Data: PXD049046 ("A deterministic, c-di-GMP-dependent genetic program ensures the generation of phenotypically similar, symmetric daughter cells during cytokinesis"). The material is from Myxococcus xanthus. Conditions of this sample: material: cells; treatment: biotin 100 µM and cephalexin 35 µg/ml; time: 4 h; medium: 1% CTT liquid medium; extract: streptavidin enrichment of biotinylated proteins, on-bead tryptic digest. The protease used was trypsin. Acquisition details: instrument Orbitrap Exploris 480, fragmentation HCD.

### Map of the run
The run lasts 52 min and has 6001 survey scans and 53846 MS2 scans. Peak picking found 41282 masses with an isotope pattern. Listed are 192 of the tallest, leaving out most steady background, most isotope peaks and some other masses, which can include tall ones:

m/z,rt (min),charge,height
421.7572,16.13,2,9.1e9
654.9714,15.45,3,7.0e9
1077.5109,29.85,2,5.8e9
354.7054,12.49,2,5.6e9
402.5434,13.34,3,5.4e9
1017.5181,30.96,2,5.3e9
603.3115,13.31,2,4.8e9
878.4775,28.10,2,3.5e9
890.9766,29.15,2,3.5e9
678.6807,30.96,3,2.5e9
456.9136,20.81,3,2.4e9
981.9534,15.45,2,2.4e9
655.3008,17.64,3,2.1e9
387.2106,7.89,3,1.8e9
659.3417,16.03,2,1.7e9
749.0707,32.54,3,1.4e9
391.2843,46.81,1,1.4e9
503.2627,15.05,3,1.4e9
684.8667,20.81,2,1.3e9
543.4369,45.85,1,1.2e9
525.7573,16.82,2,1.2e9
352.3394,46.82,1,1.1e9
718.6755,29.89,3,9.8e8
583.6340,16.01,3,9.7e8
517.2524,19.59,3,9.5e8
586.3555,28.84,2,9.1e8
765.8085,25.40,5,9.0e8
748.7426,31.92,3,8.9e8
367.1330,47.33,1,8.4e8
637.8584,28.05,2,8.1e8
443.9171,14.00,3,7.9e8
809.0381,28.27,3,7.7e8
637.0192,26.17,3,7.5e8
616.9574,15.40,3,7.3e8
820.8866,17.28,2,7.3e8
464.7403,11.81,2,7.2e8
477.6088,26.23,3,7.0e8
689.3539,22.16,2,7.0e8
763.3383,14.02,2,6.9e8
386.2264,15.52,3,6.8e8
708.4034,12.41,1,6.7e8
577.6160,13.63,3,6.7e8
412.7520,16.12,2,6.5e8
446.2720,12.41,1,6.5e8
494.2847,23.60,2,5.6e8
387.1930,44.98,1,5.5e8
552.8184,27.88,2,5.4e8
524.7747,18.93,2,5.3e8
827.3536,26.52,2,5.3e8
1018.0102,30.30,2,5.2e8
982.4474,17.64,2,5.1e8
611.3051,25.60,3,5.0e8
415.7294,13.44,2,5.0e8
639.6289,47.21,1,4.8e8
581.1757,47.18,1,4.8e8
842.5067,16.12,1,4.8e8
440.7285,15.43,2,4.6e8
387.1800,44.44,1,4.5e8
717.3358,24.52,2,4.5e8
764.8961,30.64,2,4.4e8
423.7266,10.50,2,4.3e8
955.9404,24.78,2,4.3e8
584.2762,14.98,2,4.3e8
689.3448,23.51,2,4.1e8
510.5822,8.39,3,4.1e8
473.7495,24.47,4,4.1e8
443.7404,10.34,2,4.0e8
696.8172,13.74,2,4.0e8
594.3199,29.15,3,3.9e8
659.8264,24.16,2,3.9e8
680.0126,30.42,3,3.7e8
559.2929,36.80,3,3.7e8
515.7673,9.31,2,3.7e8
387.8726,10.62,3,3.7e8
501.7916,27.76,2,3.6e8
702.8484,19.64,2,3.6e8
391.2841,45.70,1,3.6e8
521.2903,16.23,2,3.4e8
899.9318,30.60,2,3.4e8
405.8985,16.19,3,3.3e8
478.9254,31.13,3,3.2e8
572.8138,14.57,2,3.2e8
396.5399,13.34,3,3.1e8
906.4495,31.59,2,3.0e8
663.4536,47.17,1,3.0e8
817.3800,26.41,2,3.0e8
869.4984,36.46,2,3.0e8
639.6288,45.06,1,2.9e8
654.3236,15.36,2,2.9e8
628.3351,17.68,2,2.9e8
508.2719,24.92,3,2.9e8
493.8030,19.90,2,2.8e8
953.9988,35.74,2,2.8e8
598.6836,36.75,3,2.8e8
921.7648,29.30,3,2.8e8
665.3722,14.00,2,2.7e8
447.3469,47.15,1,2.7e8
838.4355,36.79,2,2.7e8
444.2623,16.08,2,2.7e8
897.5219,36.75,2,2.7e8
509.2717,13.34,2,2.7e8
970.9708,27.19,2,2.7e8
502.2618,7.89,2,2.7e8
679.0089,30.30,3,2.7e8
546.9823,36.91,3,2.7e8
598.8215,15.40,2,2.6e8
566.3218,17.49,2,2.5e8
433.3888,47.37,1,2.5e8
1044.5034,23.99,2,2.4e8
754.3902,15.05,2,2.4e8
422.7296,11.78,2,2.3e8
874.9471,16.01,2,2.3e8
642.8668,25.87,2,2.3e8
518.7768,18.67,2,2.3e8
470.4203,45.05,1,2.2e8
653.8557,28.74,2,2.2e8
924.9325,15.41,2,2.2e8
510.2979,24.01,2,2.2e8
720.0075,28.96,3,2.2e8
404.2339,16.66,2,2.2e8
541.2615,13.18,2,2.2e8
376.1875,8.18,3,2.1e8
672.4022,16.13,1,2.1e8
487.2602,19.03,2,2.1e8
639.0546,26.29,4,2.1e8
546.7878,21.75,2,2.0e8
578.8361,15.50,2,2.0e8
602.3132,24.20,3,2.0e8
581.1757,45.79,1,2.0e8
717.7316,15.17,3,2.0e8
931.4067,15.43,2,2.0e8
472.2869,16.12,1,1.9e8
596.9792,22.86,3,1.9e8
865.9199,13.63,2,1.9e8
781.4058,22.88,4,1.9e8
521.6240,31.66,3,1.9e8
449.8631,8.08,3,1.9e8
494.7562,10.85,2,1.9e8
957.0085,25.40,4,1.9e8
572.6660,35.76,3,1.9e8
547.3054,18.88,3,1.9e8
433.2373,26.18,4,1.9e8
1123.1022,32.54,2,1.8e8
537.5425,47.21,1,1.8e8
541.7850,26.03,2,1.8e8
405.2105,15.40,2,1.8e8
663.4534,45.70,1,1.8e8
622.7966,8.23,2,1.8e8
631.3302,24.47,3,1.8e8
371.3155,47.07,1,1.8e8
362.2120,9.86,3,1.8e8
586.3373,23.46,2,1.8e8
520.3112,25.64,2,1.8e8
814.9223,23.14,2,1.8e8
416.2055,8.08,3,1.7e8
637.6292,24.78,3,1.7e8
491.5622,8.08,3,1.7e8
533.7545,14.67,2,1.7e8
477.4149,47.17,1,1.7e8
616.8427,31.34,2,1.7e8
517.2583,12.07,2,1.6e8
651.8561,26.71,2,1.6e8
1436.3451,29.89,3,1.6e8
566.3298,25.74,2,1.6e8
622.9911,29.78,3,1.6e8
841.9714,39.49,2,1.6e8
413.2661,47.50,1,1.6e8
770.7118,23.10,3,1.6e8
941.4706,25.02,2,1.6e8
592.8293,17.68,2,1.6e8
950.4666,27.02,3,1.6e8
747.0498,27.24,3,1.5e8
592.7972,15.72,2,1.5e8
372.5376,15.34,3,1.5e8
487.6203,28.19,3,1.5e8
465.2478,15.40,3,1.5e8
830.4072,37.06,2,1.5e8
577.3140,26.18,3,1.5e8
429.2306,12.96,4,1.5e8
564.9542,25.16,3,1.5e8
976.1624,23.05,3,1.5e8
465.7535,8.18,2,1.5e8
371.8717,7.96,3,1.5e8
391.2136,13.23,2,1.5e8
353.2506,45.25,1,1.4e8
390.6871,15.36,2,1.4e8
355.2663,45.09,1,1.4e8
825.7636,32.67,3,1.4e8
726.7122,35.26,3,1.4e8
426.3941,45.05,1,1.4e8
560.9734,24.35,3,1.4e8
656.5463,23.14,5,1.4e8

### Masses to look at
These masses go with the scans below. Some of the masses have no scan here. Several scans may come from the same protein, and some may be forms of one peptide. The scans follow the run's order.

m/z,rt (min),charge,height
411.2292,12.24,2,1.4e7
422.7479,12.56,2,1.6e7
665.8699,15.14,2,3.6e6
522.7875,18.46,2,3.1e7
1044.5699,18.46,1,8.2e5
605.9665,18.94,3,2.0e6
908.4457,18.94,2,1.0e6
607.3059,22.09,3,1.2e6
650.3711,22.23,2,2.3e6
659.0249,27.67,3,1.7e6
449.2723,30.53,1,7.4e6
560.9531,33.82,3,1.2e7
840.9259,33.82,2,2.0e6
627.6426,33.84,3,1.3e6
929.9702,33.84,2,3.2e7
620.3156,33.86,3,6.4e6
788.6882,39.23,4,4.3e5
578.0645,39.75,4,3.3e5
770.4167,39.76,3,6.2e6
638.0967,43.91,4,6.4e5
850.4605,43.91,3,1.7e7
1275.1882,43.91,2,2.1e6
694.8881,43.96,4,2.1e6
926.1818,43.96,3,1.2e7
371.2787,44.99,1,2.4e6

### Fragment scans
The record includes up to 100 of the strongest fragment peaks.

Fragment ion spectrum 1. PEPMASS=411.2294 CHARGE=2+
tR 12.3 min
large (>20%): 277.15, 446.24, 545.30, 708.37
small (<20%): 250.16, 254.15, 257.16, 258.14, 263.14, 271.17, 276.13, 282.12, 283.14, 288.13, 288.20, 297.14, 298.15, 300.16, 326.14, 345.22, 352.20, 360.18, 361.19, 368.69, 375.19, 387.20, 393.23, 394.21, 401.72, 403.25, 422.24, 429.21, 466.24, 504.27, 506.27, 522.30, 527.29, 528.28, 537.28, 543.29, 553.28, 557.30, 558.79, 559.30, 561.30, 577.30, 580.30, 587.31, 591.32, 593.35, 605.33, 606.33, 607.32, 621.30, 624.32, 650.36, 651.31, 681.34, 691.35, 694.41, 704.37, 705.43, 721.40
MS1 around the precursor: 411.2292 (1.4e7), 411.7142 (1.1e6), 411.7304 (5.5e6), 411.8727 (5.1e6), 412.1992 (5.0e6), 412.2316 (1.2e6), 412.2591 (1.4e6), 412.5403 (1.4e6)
Identified fragments: internal YV (263.14), b2+ (277.15), internal VAE (300.16), y4-NH3+ (429.21), y4+ (446.24), y5-H2O+ (527.29), y5-NH3+ (528.28), y5+ (545.30), y6+ (708.37)
Peptide: LYVAEAR
Reliability: likely, 80%
Apparently also in the isolation window: KHETNAMFQK (3+, m/z 411.87): y3+ (422.24), y4+ (553.28), y5+ (624.32), b6+ (681.34)

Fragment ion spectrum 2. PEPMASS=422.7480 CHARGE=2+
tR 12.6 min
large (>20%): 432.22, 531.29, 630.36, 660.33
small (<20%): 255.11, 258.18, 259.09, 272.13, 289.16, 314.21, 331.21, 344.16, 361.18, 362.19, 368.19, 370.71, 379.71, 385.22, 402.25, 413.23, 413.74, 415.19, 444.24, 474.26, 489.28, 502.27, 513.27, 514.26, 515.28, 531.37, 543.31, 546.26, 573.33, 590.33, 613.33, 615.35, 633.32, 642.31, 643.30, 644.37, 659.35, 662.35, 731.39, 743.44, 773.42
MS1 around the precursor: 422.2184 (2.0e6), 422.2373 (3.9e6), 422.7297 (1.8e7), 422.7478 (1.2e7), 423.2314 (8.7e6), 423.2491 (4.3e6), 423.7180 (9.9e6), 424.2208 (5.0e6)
Identified fragments: b3+ (314.21), y3-NH3+ (344.16), y3+ (361.18), y4-NH3+ (415.19), y4+ (432.22), y5-H2O+ (513.27), y5-NH3+ (514.26), y5+ (531.29), y6-NH3+ (613.33), y6+ (630.36), y7+ (743.44)
Peptide: TLVVAGER
Reliability: near certain, 99%

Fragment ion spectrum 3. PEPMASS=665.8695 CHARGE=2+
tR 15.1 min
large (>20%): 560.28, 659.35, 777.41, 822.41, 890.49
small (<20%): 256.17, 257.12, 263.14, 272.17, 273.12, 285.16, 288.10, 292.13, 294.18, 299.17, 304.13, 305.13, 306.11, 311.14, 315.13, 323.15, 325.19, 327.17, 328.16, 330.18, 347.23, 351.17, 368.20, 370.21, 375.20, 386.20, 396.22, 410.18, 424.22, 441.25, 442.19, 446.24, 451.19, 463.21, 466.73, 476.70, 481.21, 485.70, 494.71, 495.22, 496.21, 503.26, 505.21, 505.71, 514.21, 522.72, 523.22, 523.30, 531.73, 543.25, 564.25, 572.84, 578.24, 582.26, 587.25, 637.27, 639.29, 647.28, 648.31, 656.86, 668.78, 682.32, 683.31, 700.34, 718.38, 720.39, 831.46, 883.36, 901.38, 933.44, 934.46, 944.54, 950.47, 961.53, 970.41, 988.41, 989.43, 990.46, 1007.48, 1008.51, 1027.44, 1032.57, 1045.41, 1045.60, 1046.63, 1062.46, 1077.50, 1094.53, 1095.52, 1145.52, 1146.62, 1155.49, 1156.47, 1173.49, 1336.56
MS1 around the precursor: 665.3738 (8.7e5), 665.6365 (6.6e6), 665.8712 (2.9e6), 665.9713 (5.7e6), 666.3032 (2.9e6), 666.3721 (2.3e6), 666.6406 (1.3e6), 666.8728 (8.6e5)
Identified fragments: b3+ (299.17), y3+ (347.23), b4+ (370.21), b5-NH3+ (424.22), b5+ (441.25), parent-H2O++ (656.86), y7+ (720.39), y8+ (777.41), y9+ (890.49), y10+ (961.53), y11+ (1032.57), y12+ (1146.62)
Peptide: AINAALGNTGTTVK
Reliability: near certain, 99%

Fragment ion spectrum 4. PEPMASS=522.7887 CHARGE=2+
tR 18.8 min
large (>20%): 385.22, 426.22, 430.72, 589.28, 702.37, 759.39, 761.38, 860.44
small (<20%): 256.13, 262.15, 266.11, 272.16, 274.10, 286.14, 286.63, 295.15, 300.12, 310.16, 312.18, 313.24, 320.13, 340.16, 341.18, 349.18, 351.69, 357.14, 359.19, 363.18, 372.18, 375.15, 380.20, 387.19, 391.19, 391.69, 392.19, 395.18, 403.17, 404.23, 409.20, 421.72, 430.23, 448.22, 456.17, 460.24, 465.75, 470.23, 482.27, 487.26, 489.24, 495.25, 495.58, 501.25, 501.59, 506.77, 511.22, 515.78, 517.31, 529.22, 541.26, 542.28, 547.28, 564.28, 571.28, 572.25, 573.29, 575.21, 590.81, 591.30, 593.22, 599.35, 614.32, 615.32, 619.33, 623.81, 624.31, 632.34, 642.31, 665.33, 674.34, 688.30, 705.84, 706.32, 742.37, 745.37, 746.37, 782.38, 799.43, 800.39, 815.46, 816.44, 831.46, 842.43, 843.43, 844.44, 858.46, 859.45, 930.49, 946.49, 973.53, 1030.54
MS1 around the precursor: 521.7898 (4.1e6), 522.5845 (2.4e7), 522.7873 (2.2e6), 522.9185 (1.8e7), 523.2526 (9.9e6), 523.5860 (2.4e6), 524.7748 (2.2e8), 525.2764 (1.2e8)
Identified fragments: y7-H2O++ (372.18), y4+ (404.23), y8-H2O++ (421.72), y8++ (430.72), y9++ (487.26), y5+ (517.31), y6-H2O+ (614.32), y6-NH3+ (615.32), y6+ (632.34), y7+ (761.38), y8-H2O+ (842.43), y8-NH3+ (843.43), y8+ (860.44), y9+ (973.53)
Peptide: ALVEDITAGR
Reliability: near certain, 99%
Apparently also in the isolation window: M[+15.9949]ATTDGLTGLYNHR (3+, m/z 522.58): y2+ (312.18), b3+ (320.13), y3+ (426.22), y4+ (589.28), b6+ (593.22), y5+ (702.37), y6+ (759.39), y9+ (1030.54)

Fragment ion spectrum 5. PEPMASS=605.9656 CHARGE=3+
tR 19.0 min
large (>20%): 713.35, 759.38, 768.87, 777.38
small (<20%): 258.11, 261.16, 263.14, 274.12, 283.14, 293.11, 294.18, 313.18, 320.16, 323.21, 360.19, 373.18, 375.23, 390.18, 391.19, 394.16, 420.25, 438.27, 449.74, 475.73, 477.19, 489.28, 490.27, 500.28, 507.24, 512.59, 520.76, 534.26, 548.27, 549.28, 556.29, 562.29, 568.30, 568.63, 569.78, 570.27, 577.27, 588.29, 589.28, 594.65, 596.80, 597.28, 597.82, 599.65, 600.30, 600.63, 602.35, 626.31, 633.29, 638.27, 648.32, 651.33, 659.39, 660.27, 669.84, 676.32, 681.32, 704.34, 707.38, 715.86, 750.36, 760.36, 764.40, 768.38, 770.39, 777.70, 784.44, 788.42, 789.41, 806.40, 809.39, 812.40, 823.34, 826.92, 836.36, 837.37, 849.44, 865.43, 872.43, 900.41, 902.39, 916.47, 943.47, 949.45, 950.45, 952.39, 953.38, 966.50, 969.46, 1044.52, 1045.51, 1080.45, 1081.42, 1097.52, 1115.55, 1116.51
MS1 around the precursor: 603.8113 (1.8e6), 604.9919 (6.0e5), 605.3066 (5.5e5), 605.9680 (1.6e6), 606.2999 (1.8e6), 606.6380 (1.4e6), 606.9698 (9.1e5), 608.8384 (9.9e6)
Identified fragments: internal QE (258.11), b2+ (263.14), b3+ (391.19), y8-H2O++ (449.74), y4+ (489.28), y9++ (534.26), y10++ (569.78), parent-NH3+++ (600.30), y11++ (626.31), y6+ (659.39), y12++ (669.84), y13-H2O++ (704.34), y13++ (713.35), y14-H2O++ (768.38), y14-NH3++ (768.87), y14++ (777.38), y7+ (788.42), y15++ (826.92), b8+ (900.41)
Peptide: YVQSSIAEQEGLSQVR plus a sodium ion in place of a proton (+21.982 Da), site not determined
Reliability: very likely, 90%

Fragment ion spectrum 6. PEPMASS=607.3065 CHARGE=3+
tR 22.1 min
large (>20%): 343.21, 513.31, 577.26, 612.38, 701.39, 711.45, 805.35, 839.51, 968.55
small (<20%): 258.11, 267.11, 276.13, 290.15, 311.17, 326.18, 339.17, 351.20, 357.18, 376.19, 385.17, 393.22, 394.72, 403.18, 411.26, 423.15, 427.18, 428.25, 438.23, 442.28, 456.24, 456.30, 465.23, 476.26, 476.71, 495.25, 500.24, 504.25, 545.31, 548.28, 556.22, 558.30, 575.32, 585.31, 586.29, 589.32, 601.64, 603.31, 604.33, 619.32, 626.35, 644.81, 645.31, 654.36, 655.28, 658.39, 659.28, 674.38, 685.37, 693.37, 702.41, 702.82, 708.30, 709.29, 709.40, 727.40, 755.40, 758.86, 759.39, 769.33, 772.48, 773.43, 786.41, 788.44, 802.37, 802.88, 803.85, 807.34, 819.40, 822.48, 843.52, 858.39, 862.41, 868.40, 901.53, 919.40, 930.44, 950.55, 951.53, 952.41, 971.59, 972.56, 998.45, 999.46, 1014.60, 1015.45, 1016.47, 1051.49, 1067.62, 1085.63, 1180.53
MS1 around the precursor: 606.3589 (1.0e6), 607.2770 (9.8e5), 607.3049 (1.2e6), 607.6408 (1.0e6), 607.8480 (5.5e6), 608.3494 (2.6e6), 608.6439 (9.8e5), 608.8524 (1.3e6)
Identified fragments: y6++ (351.20), y7++ (394.72), y15+++ (558.30), y5+ (604.33), y13++ (693.37), y6+ (701.39), y14++ (786.41), y7+ (788.44), b8+ (919.40), y9+ (1014.60), b9-NH3+ (1015.45), y10-H2O+ (1067.62), y10+ (1085.63)
Peptide: M[+15.9949]TWDNAALLSPETAKR
Reliability: very likely, 90%
Apparently also in the isolation window: FVEQVVGIPAR (2+, m/z 607.85): y3+ (343.21), b3+ (376.19), y4+ (456.30), b4+ (504.25), y5+ (513.31), b5+ (603.31), y6+ (612.38), y7+ (711.45), y8+ (839.51), y9+ (968.55)

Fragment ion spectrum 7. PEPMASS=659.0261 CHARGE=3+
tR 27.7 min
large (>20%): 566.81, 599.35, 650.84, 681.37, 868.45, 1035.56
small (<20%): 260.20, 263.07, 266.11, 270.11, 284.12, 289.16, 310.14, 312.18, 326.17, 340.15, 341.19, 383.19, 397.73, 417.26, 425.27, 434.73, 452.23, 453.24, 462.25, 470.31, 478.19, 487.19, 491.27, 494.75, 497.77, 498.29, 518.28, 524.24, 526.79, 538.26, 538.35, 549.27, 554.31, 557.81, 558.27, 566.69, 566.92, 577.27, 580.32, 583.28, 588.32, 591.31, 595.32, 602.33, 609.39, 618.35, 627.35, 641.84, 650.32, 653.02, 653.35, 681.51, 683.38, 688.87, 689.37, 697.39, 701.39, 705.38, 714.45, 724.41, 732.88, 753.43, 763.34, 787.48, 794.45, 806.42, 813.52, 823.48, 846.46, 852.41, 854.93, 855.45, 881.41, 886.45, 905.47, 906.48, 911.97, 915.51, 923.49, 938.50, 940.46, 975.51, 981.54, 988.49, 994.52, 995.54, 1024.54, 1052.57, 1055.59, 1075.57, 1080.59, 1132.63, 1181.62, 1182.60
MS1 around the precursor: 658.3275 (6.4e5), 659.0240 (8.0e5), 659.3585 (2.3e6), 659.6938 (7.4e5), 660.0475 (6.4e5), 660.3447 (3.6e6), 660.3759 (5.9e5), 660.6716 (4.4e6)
Identified fragments: internal EPG-H2O (266.11), internal PGD (270.11), internal EPG (284.12), y6++ (341.19), internal PGDL (383.19), y7++ (397.73), y4+ (417.26), b8++ (434.73), y8-H2O++ (453.24), y8++ (462.25), b4+ (470.31), b9++ (491.27), y9++ (497.77), b10-NH3++ (518.28), b10++ (526.79), y10++ (554.31), y5+ (580.32), b11++ (591.31), b5+ (599.35), parent-H2O+++ (653.02), parent-NH3+++ (653.35), y6+ (681.37), y13++ (688.87), b13-H2O++ (689.37), b7+ (753.43), y7+ (794.45), b8+ (868.45), y8-NH3+ (906.48), y8+ (923.49), b9+ (981.54), y9+ (994.52), b10+ (1052.57), b11+ (1181.62)
Peptide: RLSLEPGDLAELTYGGRK
Reliability: near certain, 99%

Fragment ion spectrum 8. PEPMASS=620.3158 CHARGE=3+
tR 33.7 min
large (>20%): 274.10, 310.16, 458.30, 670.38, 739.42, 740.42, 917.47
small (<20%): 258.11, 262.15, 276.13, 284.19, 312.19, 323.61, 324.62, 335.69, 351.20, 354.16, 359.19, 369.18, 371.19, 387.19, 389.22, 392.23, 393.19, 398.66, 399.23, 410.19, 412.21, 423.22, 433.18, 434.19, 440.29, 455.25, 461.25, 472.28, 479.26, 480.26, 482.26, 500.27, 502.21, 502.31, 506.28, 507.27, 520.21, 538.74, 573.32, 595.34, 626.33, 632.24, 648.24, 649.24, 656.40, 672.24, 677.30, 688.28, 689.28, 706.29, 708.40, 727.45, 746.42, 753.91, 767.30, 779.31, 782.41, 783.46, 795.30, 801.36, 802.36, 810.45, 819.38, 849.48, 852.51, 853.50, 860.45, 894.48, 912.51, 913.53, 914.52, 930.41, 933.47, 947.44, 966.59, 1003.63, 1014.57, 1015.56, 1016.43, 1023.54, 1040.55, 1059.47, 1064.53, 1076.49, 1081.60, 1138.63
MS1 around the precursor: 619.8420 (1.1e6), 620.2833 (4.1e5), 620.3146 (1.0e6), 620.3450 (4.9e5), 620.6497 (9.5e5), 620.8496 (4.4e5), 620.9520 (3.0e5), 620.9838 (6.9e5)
Identified fragments: internal PIT (312.19), y6++ (335.69), y7++ (392.23), internal LPDP (423.22), b4+ (433.18), y4-H2O+ (440.29), y4+ (458.30), b5+ (520.21), y5+ (573.32), y6+ (670.38), b6-H2O+ (688.28), b6+ (706.29), y7+ (783.46), b7-H2O+ (801.36), b7-NH3+ (802.36), b7+ (819.38), y8-H2O+ (894.48), y8+ (912.51), b8-NH3+ (930.41), b8+ (947.44), y9-NH3+ (1023.54), y9+ (1040.55), b9+ (1076.49)
Peptide: FGNNSWLQELPDPITK
Reliability: near certain, 99%
Apparently also in the isolation window: TGDLLLFQFGK (2+, m/z 619.84): b3+ (274.10), y3+ (351.20), b4+ (387.19), b5+ (500.27), y5+ (626.33), y6+ (739.42)

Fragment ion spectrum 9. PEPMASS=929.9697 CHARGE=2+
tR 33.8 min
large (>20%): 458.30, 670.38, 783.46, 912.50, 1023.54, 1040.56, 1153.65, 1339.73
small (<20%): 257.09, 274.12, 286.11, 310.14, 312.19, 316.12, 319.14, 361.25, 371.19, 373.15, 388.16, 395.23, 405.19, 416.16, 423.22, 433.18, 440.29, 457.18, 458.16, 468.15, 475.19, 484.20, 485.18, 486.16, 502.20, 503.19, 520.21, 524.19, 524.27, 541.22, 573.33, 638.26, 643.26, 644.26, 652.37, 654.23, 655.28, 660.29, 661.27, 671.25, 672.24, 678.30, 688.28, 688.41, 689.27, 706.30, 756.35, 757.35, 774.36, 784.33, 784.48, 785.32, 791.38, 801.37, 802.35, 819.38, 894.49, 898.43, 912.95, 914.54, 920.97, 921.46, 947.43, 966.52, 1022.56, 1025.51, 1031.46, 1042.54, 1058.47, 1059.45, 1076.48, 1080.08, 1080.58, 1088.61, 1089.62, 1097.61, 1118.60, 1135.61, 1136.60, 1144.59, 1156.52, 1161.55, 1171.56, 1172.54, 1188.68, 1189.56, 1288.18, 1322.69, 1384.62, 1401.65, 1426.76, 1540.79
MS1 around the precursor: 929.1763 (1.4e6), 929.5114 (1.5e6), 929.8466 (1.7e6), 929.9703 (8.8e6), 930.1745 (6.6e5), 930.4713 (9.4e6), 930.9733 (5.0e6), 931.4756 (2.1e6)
Same neutral mass as scan 8, in a different charge state and at about the same time. Recurring here: scan 8's b8+, b9+, y4+, y5+, y6+, y7+, y8+ and y9+.
Identified fragments: internal SW (274.12), internal GNN (286.11), internal PDP (310.14), internal PIT (312.19), internal NNS (316.12), b3+ (319.14), y3+ (361.25), internal LQE (371.19), internal GNNS (373.15), internal NSW (388.16), a4+ (405.19), b4-NH3+ (416.16), internal LPDP (423.22), b4+ (433.18), y4-H2O+ (440.29), y4+ (458.30), b5-H2O+ (502.20), b5-NH3+ (503.19), b5+ (520.21), internal PDPIT (524.27), y5+ (573.33), y6-H2O+ (652.37), y6+ (670.38), a6+ (678.30), b6-H2O+ (688.28), b6-NH3+ (689.27), b6+ (706.30), y7+ (783.46), a7+ (791.38), b7-H2O+ (801.37), b7-NH3+ (802.35), b7+ (819.38), y8-H2O+ (894.49), y8+ (912.50), parent-H2O++ (920.97), parent-NH3++ (921.46), b8+ (947.43), y9-H2O+ (1022.56), y9-NH3+ (1023.54), y9+ (1040.56), b9-H2O+ (1058.47), b9-NH3+ (1059.45), b9+ (1076.48), y10+ (1153.65), b10-H2O+ (1171.56), b10-NH3+ (1172.54), b10+ (1189.56), y11-NH3+ (1322.69), y11+ (1339.73), b12-NH3+ (1384.62), b12+ (1401.65), y12+ (1426.76), y13+ (1540.79)
Peptide: FGNNSWLQELPDPITK
Reliability: near certain, 99%

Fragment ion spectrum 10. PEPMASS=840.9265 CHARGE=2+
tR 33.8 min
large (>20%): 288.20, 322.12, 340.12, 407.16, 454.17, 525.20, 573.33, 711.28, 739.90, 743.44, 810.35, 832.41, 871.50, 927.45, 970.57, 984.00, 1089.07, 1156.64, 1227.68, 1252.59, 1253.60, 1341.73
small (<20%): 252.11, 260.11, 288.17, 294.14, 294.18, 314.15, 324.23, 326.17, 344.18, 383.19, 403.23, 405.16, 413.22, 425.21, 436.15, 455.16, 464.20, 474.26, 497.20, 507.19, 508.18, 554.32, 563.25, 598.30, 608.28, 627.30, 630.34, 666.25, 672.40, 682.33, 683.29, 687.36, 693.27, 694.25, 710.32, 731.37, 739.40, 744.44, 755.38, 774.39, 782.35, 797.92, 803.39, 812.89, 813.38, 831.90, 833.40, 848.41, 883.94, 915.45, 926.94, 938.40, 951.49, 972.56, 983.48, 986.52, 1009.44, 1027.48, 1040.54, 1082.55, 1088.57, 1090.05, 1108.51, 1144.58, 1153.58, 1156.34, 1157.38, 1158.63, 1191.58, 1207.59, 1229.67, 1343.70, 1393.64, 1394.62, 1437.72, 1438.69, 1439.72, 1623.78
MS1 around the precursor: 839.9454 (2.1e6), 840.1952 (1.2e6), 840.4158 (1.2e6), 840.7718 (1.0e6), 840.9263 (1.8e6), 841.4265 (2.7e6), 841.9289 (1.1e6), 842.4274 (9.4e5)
Identified fragments: internal HN (252.11), y2+ (288.20), b3-H2O+ (322.12), b3+ (340.12), y3+ (403.23), b4-H2O+ (436.15), b4+ (454.17), y4+ (474.26), b5-H2O+ (507.19), b5-NH3+ (508.18), b5+ (525.20), y5+ (573.33), y6+ (672.40), a6+ (683.29), b6-H2O+ (693.27), b6-NH3+ (694.25), b6+ (711.28), y13-NH3++ (731.37), y13++ (739.90), y7+ (743.44), a7+ (782.35), b7+ (810.35), parent-NH3++ (832.41), y8+ (871.50), b8+ (938.40), y9+ (970.57), b9+ (1009.44), b10+ (1108.51), y10+ (1156.64), b11+ (1207.59), y11+ (1227.68), y12+ (1341.73), b13+ (1393.64)
Peptide: SDHNAWVQAVVADLR
Reliability: near certain, 99%
Apparently also in the isolation window: TIEPIISAAWGKPQSWTLDSYR (3+, m/z 840.44): b3+ (344.18), y3+ (425.21), b5+ (554.32), y8+ (1027.48), y10+ (1252.59), y12+ (1437.72), y13+ (1623.78)

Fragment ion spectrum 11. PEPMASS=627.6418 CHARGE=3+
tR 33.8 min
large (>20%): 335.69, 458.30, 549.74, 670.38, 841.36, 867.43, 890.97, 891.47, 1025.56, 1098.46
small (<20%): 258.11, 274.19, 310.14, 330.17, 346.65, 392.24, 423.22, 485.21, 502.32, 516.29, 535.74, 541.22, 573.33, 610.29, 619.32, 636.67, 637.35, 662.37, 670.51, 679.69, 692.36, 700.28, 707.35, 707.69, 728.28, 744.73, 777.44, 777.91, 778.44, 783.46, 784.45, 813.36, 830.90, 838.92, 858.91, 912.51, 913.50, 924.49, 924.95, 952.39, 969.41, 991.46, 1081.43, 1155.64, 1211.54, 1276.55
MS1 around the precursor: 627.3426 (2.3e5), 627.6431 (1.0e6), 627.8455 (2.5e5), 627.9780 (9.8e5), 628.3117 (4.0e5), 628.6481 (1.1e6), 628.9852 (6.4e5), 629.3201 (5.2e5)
Identified fragments: nothing assigned
Peptide: none found

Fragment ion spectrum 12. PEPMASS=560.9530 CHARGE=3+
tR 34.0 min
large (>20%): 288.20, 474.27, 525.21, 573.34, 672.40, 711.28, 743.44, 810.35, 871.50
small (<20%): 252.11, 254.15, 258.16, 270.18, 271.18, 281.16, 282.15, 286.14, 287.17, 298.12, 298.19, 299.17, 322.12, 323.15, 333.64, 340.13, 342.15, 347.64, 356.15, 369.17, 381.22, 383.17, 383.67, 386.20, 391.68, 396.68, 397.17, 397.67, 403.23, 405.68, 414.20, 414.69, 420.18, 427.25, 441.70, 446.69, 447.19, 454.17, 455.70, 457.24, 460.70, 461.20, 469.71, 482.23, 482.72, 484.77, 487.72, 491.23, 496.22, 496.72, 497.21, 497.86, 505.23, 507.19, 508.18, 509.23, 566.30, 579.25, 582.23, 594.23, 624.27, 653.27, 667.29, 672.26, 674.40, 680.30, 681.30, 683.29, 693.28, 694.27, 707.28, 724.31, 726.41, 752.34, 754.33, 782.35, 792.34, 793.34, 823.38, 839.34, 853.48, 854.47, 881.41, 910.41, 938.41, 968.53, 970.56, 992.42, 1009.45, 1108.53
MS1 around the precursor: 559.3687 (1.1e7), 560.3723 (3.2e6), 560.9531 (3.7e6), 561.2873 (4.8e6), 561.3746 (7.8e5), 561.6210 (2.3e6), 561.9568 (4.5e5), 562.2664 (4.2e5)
The same neutral mass as scan 10, in a different charge state and at about the same time. The peaks in common include scan 10's b10+, y2+, y3+, y4+, y5+, y6+, y7+ and y8+.
Identified fragments: internal HN (252.11), y2-NH3+ (271.18), internal VAD (286.14), y5++ (287.17), y2+ (288.20), internal VQA (299.17), b3-H2O+ (322.12), internal HNA (323.15), b3+ (340.13), b6++ (356.15), y3-NH3+ (386.20), b7-H2O++ (396.68), b7-NH3++ (397.17), y3+ (403.23), b7++ (405.68), y8-H2O++ (427.25), b4+ (454.17), y4-NH3+ (457.24), b8-H2O++ (460.70), b8-NH3++ (461.20), b8++ (469.71), y4+ (474.27), b9-H2O++ (496.22), b9-NH3++ (496.72), a5+ (497.21), b9++ (505.23), b5-H2O+ (507.19), b5-NH3+ (508.18), internal HNAW (509.23), b5+ (525.21), y5+ (573.34), y6+ (672.40), a6+ (683.29), b6-H2O+ (693.28), b6+ (711.28), y7-NH3+ (726.41), y7+ (743.44), a7+ (782.35), b7-H2O+ (792.34), b7+ (810.35), y8-H2O+ (853.48), y8-NH3+ (854.47), y8+ (871.50), a8+ (910.41), b8+ (938.41), b9-NH3+ (992.42), b9+ (1009.45), b10+ (1108.53)
Peptide: SDHNAWVQAVVADLR
Reliability: near certain, 99%

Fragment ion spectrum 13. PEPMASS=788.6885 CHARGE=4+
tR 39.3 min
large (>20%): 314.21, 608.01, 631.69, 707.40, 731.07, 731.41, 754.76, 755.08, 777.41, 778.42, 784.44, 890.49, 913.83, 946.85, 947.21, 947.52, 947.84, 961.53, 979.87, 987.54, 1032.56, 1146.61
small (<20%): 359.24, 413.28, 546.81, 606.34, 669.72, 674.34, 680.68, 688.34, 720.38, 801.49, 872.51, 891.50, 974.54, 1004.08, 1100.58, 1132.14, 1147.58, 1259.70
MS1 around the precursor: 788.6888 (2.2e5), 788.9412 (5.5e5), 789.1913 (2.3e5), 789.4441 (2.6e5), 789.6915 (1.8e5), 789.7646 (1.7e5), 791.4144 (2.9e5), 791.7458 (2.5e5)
Compared with scan 3, this peptide measures about 1821.00 Da heavier. The peaks in common include scan 3's y7+, y8+, y9+, y10+, y11+ and y12+.
Identified fragments: b3+ (314.21), b4+ (413.28), y6+ (606.34), b18+++ (608.01), b19+++ (631.69), b21+++ (707.40), y7+ (720.38), b22+++ (731.07), b23+++ (754.76), y8+ (777.41), parent-NH3++++ (784.44), y9+ (890.49), y28+++ (913.83), y29+++ (946.85), y10+ (961.53), y30+++ (979.87), y11+ (1032.56), y12+ (1146.61), y13+ (1259.70)
Peptide: TLVVAGERQPAAVHALAHAINAALGNTGTTVK
Reliability: very likely, 90%

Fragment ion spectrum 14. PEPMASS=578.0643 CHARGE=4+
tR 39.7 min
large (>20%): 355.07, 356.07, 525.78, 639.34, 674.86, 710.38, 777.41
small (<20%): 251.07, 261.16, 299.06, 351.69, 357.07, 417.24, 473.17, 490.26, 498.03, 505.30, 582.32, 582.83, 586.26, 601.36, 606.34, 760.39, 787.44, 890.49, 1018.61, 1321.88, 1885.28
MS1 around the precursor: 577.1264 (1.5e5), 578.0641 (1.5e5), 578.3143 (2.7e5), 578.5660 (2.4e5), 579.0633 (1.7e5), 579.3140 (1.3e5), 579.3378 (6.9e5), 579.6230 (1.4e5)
Compared with scan 13, the neutral mass is about 842.50 Da lighter. Shared peaks include scan 13's y6+, y8+ and y9+.
Identified fragments: y7-H2O++ (351.69), b10++ (490.26), y5+ (505.30), b11++ (525.78), b12++ (582.32), y6+ (606.34), b13++ (639.34), b14++ (674.86), b15++ (710.38), y8-NH3+ (760.39), y8+ (777.41), y9+ (890.49)
Peptide: [-17.0265]-QPAAVHALAHAINAALGNTGTTVK
Reliability: very likely, 90%

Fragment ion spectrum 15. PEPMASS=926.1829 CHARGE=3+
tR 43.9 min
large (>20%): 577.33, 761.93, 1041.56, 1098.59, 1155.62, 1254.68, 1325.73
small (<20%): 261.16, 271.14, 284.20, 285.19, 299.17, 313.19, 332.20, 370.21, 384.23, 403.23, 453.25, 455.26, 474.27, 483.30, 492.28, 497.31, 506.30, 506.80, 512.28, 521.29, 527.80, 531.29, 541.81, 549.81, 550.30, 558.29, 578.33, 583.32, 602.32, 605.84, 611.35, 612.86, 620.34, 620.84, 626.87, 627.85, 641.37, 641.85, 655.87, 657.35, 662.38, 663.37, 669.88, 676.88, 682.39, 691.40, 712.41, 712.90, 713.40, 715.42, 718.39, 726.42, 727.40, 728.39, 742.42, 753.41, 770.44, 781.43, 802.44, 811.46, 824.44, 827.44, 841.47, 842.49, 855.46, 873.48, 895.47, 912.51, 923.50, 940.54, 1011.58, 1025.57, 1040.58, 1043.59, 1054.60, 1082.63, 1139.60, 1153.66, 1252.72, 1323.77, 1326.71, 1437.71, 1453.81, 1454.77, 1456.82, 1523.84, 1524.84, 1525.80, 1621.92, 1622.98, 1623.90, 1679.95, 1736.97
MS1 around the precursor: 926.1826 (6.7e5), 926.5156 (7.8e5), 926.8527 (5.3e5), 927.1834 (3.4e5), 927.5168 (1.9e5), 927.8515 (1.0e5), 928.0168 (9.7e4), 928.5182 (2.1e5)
Identified fragments: y2+ (261.16), internal AQA (271.14), internal VLA (284.20), internal VAQ (299.17), internal AVAA (313.19), y3+ (332.20), internal AVAQ (370.21), y4+ (403.23), y5+ (474.27), b10++ (506.30), b10++ isotope (506.80), y12-H2O++ (512.28), y12++ (521.29), y6+ (531.29), b11++ (541.81), y13++ (549.81), b5+ (558.29), b12++ (577.33), y7+ (602.32), b13++ (626.87), y15++ (627.85), b6+ (657.35), b14++ (662.38), y16++ (663.37), y8+ (715.42), y17-H2O++ (718.39), b15++ (726.42), y17++ (727.40), b7-NH3+ (753.41), b16++ (761.93), b7+ (770.44), y9+ (802.44), b17++ (811.46), b8-NH3+ (824.44), b8+ (841.47), y10-H2O+ (855.46), y10+ (873.48), b9+ (940.54), b10+ (1011.58), y12+ (1041.56), b11+ (1082.63), y13+ (1098.59), b12+ (1153.66), y14+ (1155.62), b13+ (1252.72), y15+ (1254.68), b14+ (1323.77), y16+ (1325.73), y18+ (1524.84), b17+ (1621.92), y19+ (1623.90)
Peptide: VKSQDVLAVAAAVAQAVGGPAASLAGAAANK
Reliability: near certain, 99%

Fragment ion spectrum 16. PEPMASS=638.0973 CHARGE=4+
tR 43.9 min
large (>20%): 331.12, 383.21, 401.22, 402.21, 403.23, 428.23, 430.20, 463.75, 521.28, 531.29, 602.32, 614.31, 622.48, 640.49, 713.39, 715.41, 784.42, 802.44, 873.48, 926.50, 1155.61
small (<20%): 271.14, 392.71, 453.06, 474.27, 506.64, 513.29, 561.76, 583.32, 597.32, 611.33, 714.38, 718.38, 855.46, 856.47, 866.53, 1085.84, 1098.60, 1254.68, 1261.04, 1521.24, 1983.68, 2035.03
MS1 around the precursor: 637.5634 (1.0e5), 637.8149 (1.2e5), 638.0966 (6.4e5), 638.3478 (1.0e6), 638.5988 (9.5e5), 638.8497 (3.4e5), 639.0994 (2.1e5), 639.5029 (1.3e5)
Compared with scan 15, this peptide measures about 227.17 Da lighter. Recurring here: scan 15's y7+, y8+, y9+, y10+, y12++, y13+, y14+ and y15+. Shifted by that mass: scan 15's b5+ to 331.12 (b3+ here), b8+ to 614.31 (b6+ here), b9+ to 713.39 (b7+ here), b10+ to 784.42 (b8+ here), b11+ to 855.46 (b9+ here).
Identified fragments: internal AQA (271.14), b3+ (331.12), y9-H2O++ (392.71), y4+ (403.23), y10-H2O++ (428.23), b4+ (430.20), y11-H2O++ (463.75), y5+ (474.27), y12++ (521.28), y6+ (531.29), y7+ (602.32), b6+ (614.31), b7+ (713.39), y8+ (715.41), y17-H2O++ (718.38), b8+ (784.42), y9+ (802.44), b9+ (855.46), y10-NH3+ (856.47), y10+ (873.48), b10+ (926.50), y13+ (1098.60), y14+ (1155.61), y15+ (1254.68)
Peptide: SQDVLAVAAAVAQAVGGPAASLAGAAANK
Reliability: near certain, 99%

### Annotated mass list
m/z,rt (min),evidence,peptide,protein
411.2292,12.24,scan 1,LYVAEAR (uncertain),"Molybdopterin oxidoreductase, iron-sulfur binding subunit (Q1CZF9), if the peptide is right"
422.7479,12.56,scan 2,TLVVAGER,"Molybdopterin oxidoreductase, iron-sulfur binding subunit (Q1CZF9)"
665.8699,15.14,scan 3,AINAALGNTGTTVK,"Molybdopterin oxidoreductase, iron-sulfur binding subunit (Q1CZF9)"
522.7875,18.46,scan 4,ALVEDITAGR,"Molybdopterin oxidoreductase, iron-sulfur binding subunit (Q1CZF9)"
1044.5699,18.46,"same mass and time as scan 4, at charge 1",ALVEDITAGR,"Molybdopterin oxidoreductase, iron-sulfur binding subunit (Q1CZF9)"
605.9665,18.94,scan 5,YVQSSIAEQEGLSQVR with a sodium ion in place of a proton (+21.982 Da); the site is not settled,"Molybdopterin oxidoreductase, iron-sulfur binding subunit (Q1CZF9)"
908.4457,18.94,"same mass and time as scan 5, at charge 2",YVQSSIAEQEGLSQVR + a sodium ion in place of a proton (+21.982 Da) (site open),"Molybdopterin oxidoreductase, iron-sulfur binding subunit (Q1CZF9)"
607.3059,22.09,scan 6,M[+15.9949]TWDNAALLSPETAKR,"Molybdopterin oxidoreductase, iron-sulfur binding subunit (Q1CZF9)"
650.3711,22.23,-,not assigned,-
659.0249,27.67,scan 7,RLSLEPGDLAELTYGGRK,"Molybdopterin oxidoreductase, iron-sulfur binding subunit (Q1CZF9)"
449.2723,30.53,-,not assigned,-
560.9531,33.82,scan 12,SDHNAWVQAVVADLR,"Molybdopterin oxidoreductase, iron-sulfur binding subunit (Q1CZF9)"
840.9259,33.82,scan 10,SDHNAWVQAVVADLR,"Molybdopterin oxidoreductase, iron-sulfur binding subunit (Q1CZF9)"
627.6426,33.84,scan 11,not assigned,-
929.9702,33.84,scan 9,FGNNSWLQELPDPITK,"Molybdopterin oxidoreductase, iron-sulfur binding subunit (Q1CZF9)"
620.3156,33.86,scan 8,FGNNSWLQELPDPITK,"Molybdopterin oxidoreductase, iron-sulfur binding subunit (Q1CZF9)"
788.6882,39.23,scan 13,TLVVAGERQPAAVHALAHAINAALGNTGTTVK,"Molybdopterin oxidoreductase, iron-sulfur binding subunit (Q1CZF9)"
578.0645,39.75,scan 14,[-17.0265]-QPAAVHALAHAINAALGNTGTTVK,"Molybdopterin oxidoreductase, iron-sulfur binding subunit (Q1CZF9)"
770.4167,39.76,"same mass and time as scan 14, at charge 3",[-17.0265]-QPAAVHALAHAINAALGNTGTTVK,"Molybdopterin oxidoreductase, iron-sulfur binding subunit (Q1CZF9)"
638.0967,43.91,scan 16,SQDVLAVAAAVAQAVGGPAASLAGAAANK,"Molybdopterin oxidoreductase, iron-sulfur binding subunit (Q1CZF9)"
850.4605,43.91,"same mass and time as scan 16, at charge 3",SQDVLAVAAAVAQAVGGPAASLAGAAANK,"Molybdopterin oxidoreductase, iron-sulfur binding subunit (Q1CZF9)"
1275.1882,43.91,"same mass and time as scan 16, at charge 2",SQDVLAVAAAVAQAVGGPAASLAGAAANK,"Molybdopterin oxidoreductase, iron-sulfur binding subunit (Q1CZF9)"
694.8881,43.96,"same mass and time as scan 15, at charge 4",VKSQDVLAVAAAVAQAVGGPAASLAGAAANK,"Molybdopterin oxidoreductase, iron-sulfur binding subunit (Q1CZF9)"
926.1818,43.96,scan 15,VKSQDVLAVAAAVAQAVGGPAASLAGAAANK,"Molybdopterin oxidoreductase, iron-sulfur binding subunit (Q1CZF9)"
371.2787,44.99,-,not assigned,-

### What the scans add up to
- Scans 2, 3, 4, 5, 6, 7, 8, 9, 10, 12, 13, 14, 15 and 16: 12 peptides of Molybdopterin oxidoreductase, iron-sulfur binding subunit (MXAN_6079, Q1CZF9). These scans cover residues 344-374, 379-393, 400-457 and 641-689 of its 1064 residues. Scan 1 may belong here too.